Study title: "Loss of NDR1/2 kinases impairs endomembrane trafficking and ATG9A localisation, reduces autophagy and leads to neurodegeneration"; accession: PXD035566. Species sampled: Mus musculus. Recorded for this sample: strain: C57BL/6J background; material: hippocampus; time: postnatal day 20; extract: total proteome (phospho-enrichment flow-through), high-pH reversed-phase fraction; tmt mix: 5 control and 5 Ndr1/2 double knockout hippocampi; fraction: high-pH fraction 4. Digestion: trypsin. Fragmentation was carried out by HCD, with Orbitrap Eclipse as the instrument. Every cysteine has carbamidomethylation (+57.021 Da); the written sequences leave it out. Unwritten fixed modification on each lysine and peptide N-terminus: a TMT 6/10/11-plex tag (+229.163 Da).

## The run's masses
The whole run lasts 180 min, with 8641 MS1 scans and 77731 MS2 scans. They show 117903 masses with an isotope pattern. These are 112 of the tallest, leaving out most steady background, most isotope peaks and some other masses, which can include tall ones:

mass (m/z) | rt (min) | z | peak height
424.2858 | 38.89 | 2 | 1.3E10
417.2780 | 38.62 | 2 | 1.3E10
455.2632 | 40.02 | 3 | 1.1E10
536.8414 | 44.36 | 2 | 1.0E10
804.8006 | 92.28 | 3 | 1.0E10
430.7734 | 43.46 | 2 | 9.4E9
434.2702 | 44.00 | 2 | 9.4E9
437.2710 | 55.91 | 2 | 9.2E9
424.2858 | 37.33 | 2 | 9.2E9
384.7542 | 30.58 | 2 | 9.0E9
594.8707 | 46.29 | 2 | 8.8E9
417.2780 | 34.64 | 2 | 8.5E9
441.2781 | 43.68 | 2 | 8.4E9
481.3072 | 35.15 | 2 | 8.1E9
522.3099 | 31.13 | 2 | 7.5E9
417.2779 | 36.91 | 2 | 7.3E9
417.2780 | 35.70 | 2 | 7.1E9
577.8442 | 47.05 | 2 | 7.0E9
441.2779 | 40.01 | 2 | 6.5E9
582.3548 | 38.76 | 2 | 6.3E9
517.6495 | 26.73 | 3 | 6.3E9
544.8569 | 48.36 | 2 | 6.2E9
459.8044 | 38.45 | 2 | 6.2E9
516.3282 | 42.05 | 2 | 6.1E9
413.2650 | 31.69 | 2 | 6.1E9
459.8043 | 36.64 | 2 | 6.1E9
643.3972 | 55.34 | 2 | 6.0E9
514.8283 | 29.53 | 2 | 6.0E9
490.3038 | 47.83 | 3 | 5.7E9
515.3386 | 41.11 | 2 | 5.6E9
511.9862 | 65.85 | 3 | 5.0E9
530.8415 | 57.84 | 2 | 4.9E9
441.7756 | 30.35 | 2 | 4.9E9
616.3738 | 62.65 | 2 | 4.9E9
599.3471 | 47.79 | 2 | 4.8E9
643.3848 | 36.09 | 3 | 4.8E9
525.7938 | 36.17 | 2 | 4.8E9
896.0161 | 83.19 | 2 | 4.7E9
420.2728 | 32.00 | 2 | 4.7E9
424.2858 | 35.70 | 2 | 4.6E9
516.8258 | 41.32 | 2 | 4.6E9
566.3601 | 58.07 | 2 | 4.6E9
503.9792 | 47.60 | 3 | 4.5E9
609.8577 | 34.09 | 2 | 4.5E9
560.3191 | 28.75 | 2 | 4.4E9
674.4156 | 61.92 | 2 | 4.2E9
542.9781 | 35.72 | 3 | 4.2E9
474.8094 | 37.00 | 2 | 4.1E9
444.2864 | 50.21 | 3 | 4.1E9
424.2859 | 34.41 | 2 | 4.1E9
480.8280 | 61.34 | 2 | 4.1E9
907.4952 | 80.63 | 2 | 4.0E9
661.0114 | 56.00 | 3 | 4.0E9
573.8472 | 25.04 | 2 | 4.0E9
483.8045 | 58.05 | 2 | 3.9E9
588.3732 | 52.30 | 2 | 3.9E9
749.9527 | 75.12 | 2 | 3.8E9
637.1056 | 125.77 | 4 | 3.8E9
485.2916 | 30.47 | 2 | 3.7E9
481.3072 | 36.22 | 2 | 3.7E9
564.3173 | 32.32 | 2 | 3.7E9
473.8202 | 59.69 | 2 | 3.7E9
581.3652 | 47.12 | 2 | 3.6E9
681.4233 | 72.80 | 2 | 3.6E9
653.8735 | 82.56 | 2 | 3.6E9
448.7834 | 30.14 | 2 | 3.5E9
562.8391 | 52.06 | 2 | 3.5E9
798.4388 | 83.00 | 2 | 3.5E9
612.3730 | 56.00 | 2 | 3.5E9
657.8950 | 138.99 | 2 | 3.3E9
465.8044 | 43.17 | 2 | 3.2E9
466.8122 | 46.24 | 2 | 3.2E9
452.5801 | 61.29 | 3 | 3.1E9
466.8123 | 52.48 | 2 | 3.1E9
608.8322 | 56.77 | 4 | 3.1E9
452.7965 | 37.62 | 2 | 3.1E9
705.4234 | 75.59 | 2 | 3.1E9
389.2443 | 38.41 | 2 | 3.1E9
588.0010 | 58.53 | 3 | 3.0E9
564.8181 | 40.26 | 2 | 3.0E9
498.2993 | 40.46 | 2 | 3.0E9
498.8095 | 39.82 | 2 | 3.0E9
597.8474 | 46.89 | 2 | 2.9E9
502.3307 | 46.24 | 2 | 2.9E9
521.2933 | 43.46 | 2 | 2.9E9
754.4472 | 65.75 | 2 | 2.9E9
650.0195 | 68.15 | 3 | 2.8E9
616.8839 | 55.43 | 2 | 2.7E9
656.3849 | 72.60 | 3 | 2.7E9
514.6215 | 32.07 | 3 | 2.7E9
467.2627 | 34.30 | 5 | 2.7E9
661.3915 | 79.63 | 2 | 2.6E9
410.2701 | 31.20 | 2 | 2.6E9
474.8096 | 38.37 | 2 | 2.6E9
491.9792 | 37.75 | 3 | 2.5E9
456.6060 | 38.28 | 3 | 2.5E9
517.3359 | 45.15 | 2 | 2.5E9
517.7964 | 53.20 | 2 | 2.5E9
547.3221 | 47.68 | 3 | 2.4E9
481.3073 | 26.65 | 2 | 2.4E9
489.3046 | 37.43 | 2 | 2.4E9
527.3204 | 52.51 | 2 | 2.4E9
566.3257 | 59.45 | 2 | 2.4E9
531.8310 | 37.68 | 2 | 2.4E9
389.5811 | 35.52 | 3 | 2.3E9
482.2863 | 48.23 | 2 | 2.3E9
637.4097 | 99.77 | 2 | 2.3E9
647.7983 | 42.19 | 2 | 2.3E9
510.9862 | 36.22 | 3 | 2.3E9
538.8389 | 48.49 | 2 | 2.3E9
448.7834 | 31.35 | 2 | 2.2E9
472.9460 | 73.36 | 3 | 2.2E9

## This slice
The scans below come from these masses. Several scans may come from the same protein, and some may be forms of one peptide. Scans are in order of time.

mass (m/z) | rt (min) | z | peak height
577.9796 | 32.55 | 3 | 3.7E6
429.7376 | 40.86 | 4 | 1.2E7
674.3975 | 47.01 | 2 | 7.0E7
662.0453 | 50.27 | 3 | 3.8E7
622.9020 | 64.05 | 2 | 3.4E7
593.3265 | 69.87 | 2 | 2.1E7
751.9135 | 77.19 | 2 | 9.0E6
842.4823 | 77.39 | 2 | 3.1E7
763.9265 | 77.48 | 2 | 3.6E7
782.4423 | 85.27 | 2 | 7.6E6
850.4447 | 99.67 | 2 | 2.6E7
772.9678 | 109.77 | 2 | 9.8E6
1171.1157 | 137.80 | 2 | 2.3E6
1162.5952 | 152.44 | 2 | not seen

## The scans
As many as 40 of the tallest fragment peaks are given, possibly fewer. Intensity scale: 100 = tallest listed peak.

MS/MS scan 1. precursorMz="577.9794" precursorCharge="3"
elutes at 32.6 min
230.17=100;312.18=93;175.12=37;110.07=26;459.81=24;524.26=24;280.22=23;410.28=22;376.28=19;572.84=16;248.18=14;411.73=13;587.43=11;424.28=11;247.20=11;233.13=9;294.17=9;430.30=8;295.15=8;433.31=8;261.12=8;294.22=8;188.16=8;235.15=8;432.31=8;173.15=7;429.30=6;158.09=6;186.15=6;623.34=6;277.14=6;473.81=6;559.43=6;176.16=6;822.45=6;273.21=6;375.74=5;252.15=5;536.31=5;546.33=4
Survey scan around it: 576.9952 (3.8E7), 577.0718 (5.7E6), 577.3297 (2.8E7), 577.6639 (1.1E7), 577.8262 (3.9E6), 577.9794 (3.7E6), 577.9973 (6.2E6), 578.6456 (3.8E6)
Top hit: KPYVM[Oxidation]DPDHR
Posterior probability: 0.99
Source protein: AP-3 complex subunit beta-2 (Ap3b2, Q9JME5)
Ions assigned: {"110.07": "Imm-H", "158.09": "y1-NH3", "175.12": "y1", "230.17": "tag ion", "294.17": "y2-H2O", "294.22": "b1 2+", "295.15": "y2-NH3", "312.18": "y2", "424.28": "b3 2+", "473.81": "b4 2+", "524.26": "y4", "559.43": "a1", "587.43": "b1"}

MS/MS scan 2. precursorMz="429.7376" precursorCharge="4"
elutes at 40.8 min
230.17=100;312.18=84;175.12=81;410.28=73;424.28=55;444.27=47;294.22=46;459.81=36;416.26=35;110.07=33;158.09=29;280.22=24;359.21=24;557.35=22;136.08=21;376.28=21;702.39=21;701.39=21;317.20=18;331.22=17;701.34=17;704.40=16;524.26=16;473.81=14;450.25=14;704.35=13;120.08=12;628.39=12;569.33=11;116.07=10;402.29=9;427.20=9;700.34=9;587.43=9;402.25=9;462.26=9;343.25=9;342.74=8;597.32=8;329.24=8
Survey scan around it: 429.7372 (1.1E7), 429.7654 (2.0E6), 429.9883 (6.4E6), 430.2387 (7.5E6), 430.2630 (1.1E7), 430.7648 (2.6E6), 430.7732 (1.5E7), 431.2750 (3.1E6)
Against scan 1, this peptide measures about 16.00 Da lighter. The peaks in common include scan 1's b1, b1 2+, b3 2+, b4 2+, y1, y2 and y4.
Top hit: KPYVMDPDHR
Posterior probability: 0.99
Source protein: AP-3 complex subunit beta-2 (Ap3b2, Q9JME5)
Ions assigned: {"110.07": "Imm-H", "136.08": "Imm-Y", "158.09": "y1-NH3", "175.12": "y1", "230.17": "tag ion", "294.22": "b1 2+", "312.18": "y2", "342.74": "b2 2+", "424.28": "b3 2+", "427.20": "y3", "473.81": "b4 2+", "524.26": "y4", "587.43": "b1"}

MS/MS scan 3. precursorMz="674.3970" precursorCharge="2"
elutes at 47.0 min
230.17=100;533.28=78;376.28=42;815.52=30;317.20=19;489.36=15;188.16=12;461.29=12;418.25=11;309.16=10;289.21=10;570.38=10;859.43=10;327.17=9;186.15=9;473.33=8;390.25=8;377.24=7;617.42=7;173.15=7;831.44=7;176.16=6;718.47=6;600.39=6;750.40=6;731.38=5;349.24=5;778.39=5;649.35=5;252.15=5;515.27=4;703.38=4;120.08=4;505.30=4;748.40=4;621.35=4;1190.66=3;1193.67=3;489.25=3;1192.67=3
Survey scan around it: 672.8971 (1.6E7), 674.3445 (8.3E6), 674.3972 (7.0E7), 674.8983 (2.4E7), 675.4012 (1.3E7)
Top hit: STDPTQIK
Posterior probability: 0.99
Source protein: AP-3 complex subunit beta-2 (Ap3b2, Q9JME5)
Ions assigned: {"230.17": "tag ion", "289.21": "a1", "309.16": "PTQ-H2O internal", "317.20": "b1", "327.17": "PTQ internal", "376.28": "y1", "390.25": "a2", "418.25": "b2", "489.36": "y2", "515.27": "b3-H2O", "533.28": "b3", "600.39": "y3-NH3", "617.42": "y3", "703.38": "a5", "718.47": "y4", "731.38": "b5", "815.52": "y5", "831.44": "a6", "859.43": "b6"}

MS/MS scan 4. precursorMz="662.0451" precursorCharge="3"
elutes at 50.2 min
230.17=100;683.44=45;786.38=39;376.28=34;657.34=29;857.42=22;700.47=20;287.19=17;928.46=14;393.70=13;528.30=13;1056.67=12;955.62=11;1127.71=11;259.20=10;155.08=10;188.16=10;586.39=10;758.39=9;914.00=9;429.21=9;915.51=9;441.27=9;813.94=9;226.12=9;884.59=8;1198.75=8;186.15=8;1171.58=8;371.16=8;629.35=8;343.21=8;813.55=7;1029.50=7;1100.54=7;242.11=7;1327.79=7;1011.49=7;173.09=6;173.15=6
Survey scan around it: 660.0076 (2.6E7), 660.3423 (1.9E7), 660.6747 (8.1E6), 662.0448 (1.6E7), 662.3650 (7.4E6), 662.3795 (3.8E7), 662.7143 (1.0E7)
Top hit: GPGSEEAATAALPARK
Posterior probability: 0.99
Source protein: AP-3 complex subunit beta-2 (Ap3b2, Q9JME5)
Ions assigned: {"155.08": "PG internal", "173.09": "AT internal", "230.17": "tag ion", "242.11": "PGS internal", "259.20": "a1", "287.19": "b1", "371.16": "PGSE internal", "376.28": "y1", "441.27": "b3", "528.30": "b4", "586.39": "y3-NH3", "629.35": "a5", "657.34": "b5", "683.44": "y4-NH3", "700.47": "y4", "758.39": "a6", "786.38": "b6", "813.55": "y5", "857.42": "b7", "884.59": "y6", "928.46": "b8", "955.62": "y7", "1011.49": "b9-H2O", "1029.50": "b9", "1056.67": "y8", "1100.54": "b10", "1127.71": "y9", "1171.58": "b11", "1198.75": "y10", "1327.79": "y11"}

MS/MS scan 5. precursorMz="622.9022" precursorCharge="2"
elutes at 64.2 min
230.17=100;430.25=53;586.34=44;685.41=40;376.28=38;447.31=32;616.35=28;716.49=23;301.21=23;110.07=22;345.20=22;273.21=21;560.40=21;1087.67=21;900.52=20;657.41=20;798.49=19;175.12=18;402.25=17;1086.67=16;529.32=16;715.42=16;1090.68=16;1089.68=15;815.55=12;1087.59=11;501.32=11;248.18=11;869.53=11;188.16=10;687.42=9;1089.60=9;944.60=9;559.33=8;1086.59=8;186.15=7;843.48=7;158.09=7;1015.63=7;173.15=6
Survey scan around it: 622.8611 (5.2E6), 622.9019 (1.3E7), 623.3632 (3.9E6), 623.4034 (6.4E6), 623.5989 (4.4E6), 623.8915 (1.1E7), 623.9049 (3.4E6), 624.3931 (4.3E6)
Top hit: AEVGVIAK
Posterior probability: 0.99
Source protein: AP-3 complex subunit beta-2 (Ap3b2, Q9JME5)
Ions assigned: {"230.17": "tag ion", "273.21": "a1", "301.21": "b1", "376.28": "y1", "402.25": "a2", "430.25": "b2", "447.31": "y2", "501.32": "a3", "529.32": "b3", "560.40": "y3", "586.34": "b4", "657.41": "a5", "685.41": "b5", "716.49": "y5", "798.49": "b6", "815.55": "y6", "869.53": "b7", "944.60": "y7"}

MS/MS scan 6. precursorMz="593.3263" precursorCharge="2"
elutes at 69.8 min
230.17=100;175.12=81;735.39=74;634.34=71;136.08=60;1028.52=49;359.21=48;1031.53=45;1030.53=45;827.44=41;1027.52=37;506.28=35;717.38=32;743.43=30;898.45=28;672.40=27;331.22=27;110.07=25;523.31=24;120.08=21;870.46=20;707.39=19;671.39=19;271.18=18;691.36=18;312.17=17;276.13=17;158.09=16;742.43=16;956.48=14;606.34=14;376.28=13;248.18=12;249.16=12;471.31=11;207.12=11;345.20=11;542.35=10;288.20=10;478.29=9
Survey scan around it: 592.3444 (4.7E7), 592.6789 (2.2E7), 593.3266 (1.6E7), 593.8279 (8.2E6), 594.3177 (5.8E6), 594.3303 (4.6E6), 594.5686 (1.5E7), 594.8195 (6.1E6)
Top hit: EFQTYIR
Posterior probability: 0.99
Source protein: AP-3 complex subunit beta-2 (Ap3b2, Q9JME5)
Ions assigned: {"120.08": "Imm-F", "136.08": "Imm-Y", "158.09": "y1-NH3", "175.12": "y1", "230.17": "tag ion", "271.18": "y2-NH3", "276.13": "FQ internal", "288.20": "y2", "331.22": "a1", "359.21": "b1", "478.29": "a2", "506.28": "b2", "606.34": "a3", "634.34": "b3", "707.39": "a4", "717.38": "b4-H2O", "735.39": "b4", "827.44": "y6", "870.46": "a5", "898.45": "b5"}

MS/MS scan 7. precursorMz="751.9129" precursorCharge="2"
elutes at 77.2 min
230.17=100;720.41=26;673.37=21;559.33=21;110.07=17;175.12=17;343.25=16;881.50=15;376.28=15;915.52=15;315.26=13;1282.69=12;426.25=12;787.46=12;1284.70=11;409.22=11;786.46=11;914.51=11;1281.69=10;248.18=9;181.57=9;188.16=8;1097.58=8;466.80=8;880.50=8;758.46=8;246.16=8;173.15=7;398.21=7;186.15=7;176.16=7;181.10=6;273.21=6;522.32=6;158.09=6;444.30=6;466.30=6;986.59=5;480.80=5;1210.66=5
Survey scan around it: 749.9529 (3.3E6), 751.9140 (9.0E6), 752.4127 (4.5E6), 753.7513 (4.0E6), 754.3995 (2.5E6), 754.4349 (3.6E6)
Top hit: LTDNIQVPM[Oxidation]AR
Posterior probability: 0.99
Source protein: AP-3 complex subunit beta-2 (Ap3b2, Q9JME5)
Ions assigned: {"158.09": "y1-NH3", "175.12": "y1", "230.17": "tag ion", "246.16": "y2", "315.26": "a1", "343.25": "b1", "426.25": "y4-CH4SO", "444.30": "b2", "559.33": "b3", "673.37": "b4", "758.46": "a5", "786.46": "b5", "880.50": "y8-CH4SO", "914.51": "b6"}

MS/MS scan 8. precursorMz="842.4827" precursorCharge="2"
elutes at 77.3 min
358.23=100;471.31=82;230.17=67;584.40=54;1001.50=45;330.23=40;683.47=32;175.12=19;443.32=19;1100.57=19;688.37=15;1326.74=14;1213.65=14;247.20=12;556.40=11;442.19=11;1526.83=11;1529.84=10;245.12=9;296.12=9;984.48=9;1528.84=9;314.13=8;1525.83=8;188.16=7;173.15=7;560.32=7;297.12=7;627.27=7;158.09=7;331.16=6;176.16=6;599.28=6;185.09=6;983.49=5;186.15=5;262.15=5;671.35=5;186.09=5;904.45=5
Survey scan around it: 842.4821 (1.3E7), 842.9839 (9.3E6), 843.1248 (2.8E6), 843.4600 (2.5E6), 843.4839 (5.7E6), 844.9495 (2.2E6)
Top hit: QLIVPSEQGGALSR
Posterior probability: 0.99
Source protein: AP-3 complex subunit beta-2 (Ap3b2, Q9JME5)
Ions assigned: {"158.09": "y1-NH3", "175.12": "y1", "185.09": "PS internal", "186.09": "QG internal", "230.17": "tag ion", "245.12": "y2-NH3", "262.15": "y2", "296.12": "PSE-H2O internal", "314.13": "PSE internal", "330.23": "a1", "358.23": "b1", "442.19": "PSEQ internal", "443.32": "a2", "471.31": "b2", "556.40": "a3", "560.32": "y6", "584.40": "b3", "671.35": "y7-NH3", "683.47": "b4", "688.37": "y7", "904.45": "y9", "983.49": "y10-H2O", "984.48": "y10-NH3", "1001.50": "y10", "1100.57": "y11", "1213.65": "y12", "1326.74": "y13"}

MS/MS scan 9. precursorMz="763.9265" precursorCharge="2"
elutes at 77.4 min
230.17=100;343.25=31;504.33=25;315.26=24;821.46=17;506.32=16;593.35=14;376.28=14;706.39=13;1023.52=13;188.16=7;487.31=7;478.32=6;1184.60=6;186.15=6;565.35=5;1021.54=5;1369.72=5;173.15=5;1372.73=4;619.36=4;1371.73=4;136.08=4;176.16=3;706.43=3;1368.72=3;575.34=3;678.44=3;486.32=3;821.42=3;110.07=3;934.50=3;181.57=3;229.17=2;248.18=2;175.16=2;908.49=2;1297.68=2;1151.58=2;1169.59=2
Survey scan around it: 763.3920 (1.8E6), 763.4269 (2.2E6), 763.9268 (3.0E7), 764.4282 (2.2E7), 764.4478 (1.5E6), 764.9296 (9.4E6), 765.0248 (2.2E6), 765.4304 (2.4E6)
Top hit: LYSLDSDQK
Posterior probability: 0.99
Source protein: AP-3 complex subunit beta-2 (Ap3b2, Q9JME5)
Ions assigned: {"136.08": "Imm-Y", "230.17": "tag ion", "315.26": "a1", "343.25": "b1", "376.28": "y1", "478.32": "a2", "486.32": "y2-H2O", "487.31": "y2-NH3", "504.33": "y2", "506.32": "b2", "565.35": "a3", "575.34": "b3-H2O", "593.35": "b3", "619.36": "y3", "678.44": "a4", "706.39": "y4", "706.43": "b4", "821.42": "y5", "821.46": "b5", "908.49": "b6", "934.50": "y6", "1021.54": "y7", "1023.52": "b7", "1151.58": "b8", "1184.60": "y8"}

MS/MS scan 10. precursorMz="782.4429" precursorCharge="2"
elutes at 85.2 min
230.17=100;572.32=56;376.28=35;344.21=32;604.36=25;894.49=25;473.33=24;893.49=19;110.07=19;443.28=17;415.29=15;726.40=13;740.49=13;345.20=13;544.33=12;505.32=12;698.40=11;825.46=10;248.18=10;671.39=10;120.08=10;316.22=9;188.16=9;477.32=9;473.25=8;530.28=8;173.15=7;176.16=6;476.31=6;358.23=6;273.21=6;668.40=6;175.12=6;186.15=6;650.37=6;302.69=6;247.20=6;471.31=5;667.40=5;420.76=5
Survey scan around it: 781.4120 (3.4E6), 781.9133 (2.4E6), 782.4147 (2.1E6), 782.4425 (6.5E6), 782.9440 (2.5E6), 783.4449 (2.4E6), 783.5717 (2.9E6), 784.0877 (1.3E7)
Top hit: NVEVPEW[Trp->Kynurenin]TK
Posterior probability: 0.90
Source protein: AP-3 complex subunit beta-2 (Ap3b2, Q9JME5)
Ions assigned: {"230.17": "tag ion", "316.22": "a1", "344.21": "b1", "376.28": "y1", "415.29": "a2", "443.28": "b2", "477.32": "y2", "544.33": "a3", "572.32": "b3", "650.37": "y3-NH3", "667.40": "y3", "671.39": "b4", "893.49": "y5"}

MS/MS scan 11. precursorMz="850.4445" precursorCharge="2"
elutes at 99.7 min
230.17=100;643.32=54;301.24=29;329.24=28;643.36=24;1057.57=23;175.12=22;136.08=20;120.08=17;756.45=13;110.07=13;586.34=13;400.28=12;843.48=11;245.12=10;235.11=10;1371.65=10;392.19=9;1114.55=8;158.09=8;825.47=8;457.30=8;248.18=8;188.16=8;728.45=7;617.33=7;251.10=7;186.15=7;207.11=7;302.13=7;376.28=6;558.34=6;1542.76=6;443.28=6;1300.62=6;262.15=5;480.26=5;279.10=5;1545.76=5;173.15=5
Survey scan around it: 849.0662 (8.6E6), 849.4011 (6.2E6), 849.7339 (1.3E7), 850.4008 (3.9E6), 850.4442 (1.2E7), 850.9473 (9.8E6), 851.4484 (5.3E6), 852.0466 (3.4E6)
Top hit: VAGEGLSVDYAFSR
Posterior probability: 0.99
Source protein: AP-3 complex subunit beta-2 (Ap3b2, Q9JME5)
Ions assigned: {"120.08": "Imm-F", "136.08": "Imm-Y", "158.09": "y1-NH3", "175.12": "y1", "207.11": "YA-CO internal", "230.17": "tag ion", "235.11": "YA internal", "245.12": "y2-NH3", "251.10": "DY-CO internal", "262.15": "y2", "279.10": "DY internal", "301.24": "a1", "302.13": "SVD internal", "329.24": "b1", "392.19": "y3-NH3", "400.28": "b2", "457.30": "b3", "480.26": "y4", "558.34": "a4", "586.34": "b4", "643.32": "y5", "643.36": "b5", "728.45": "a6", "756.45": "b6", "825.47": "b7-H2O", "843.48": "b7", "1057.57": "b9", "1114.55": "y10", "1300.62": "y12", "1371.65": "y13"}

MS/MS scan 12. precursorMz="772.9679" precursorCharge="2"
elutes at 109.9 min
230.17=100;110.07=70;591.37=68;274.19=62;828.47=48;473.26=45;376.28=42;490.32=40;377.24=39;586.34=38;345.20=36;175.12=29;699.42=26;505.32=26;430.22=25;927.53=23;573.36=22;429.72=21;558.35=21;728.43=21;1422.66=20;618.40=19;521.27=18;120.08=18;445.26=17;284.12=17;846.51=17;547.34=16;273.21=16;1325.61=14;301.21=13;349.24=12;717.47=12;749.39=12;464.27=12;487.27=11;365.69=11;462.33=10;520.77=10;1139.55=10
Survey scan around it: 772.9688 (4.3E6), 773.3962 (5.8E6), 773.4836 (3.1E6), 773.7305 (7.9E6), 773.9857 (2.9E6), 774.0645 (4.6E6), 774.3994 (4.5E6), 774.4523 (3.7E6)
Top hit: DQLIEVIEK
Posterior probability: 0.99
Source protein: AP-3 complex subunit beta-2 (Ap3b2, Q9JME5)
Ions assigned: {"230.17": "tag ion", "345.20": "b1", "376.28": "y1", "445.26": "a2", "473.26": "b2", "505.32": "y2", "558.35": "a3", "586.34": "b3", "618.40": "y3", "699.42": "b4", "717.47": "y4", "828.47": "b5", "846.51": "y5", "927.53": "b6"}

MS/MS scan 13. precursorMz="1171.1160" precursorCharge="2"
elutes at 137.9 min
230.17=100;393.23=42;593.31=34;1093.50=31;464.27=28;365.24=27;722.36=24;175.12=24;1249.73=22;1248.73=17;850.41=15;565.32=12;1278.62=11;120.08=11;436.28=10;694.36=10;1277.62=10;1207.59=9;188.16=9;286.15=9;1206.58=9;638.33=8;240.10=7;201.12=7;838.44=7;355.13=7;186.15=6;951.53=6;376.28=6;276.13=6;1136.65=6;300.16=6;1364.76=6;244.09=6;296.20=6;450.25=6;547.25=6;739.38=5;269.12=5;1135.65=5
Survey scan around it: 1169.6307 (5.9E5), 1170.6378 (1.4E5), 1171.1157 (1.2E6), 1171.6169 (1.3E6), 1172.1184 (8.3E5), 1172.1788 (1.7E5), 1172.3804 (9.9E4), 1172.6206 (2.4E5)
Top hit: YAEEQQDLALLSISTFQR
Posterior probability: 0.99
Source protein: AP-3 complex subunit beta-2 (Ap3b2, Q9JME5) (or a close relative)
Ions assigned: {"120.08": "Imm-F", "175.12": "y1", "201.12": "LS internal", "230.17": "tag ion", "244.09": "QD internal", "276.13": "FQ internal", "286.15": "y2-NH3", "300.16": "DLA internal", "365.24": "a1", "393.23": "b1", "436.28": "a2", "450.25": "y3", "464.27": "b2", "565.32": "a3", "593.31": "b3", "638.33": "y5", "694.36": "a4", "722.36": "b4", "838.44": "y7", "850.41": "b5", "951.53": "y8", "1093.50": "b7", "1135.65": "y10", "1136.65": "y10 13C", "1206.58": "b8", "1207.59": "b8 13C", "1248.73": "y11", "1249.73": "y11 13C", "1277.62": "b9", "1278.62": "b9 13C"}

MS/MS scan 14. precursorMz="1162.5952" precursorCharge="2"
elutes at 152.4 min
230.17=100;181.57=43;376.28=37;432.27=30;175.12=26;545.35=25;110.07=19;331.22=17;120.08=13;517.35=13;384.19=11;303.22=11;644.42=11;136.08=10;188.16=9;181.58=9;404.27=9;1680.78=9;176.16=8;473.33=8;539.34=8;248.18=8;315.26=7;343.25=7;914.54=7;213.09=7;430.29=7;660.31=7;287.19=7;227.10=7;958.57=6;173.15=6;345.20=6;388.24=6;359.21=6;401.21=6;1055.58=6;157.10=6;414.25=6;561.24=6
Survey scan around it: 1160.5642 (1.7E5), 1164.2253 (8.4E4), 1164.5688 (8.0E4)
Top hit: TTLVAGSVVMAFEEVCPER
Posterior probability: 0.99
Source protein: AP-3 complex subunit beta-2 (Ap3b2, Q9JME5)
Ions assigned: {"120.08": "Imm-F", "175.12": "y1", "230.17": "tag ion", "303.22": "a1", "331.22": "b1", "384.19": "y3-NH3", "401.21": "y3", "404.27": "a2", "414.25": "b2-H2O", "432.27": "b2", "517.35": "a3", "545.35": "b3", "561.24": "y4", "644.42": "b4", "660.31": "y5", "958.57": "b8", "1680.78": "y15"}

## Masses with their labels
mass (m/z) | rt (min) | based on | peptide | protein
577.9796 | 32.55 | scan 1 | KPYVM[Oxidation]DPDHR | Ap3b2
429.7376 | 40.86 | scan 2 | KPYVMDPDHR | Ap3b2
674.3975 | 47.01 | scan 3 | STDPTQIK | Ap3b2
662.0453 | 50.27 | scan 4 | GPGSEEAATAALPARK | Ap3b2
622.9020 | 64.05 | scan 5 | AEVGVIAK | Ap3b2
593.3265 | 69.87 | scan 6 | EFQTYIR | Ap3b2
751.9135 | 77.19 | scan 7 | LTDNIQVPM[Oxidation]AR | Ap3b2
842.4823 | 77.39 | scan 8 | QLIVPSEQGGALSR | Ap3b2
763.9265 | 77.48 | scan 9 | LYSLDSDQK | Ap3b2
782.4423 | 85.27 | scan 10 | NVEVPEW[Trp->Kynurenin]TK | Ap3b2
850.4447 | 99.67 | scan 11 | VAGEGLSVDYAFSR | Ap3b2
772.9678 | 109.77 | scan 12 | DQLIEVIEK | Ap3b2
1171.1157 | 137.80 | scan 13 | YAEEQQDLALLSISTFQR | Ap3b2 (or a close relative)
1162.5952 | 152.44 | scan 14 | TTLVAGSVVMAFEEVCPER | Ap3b2

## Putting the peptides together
- Scans 1, 2, 3, 4, 5, 6, 7, 8, 9, 10, 11, 12, 13 and 14: 13 peptides of AP-3 complex subunit beta-2 (Ap3b2, Q9JME5). These scans cover residues 100-117, 172-189, 195-213, 279-303, 335-342, 384-391, 413-419, 491-501, 584-597, 655-663 and 866-879 of its 1082 residues. 1 of the peptides could also come from a close relative.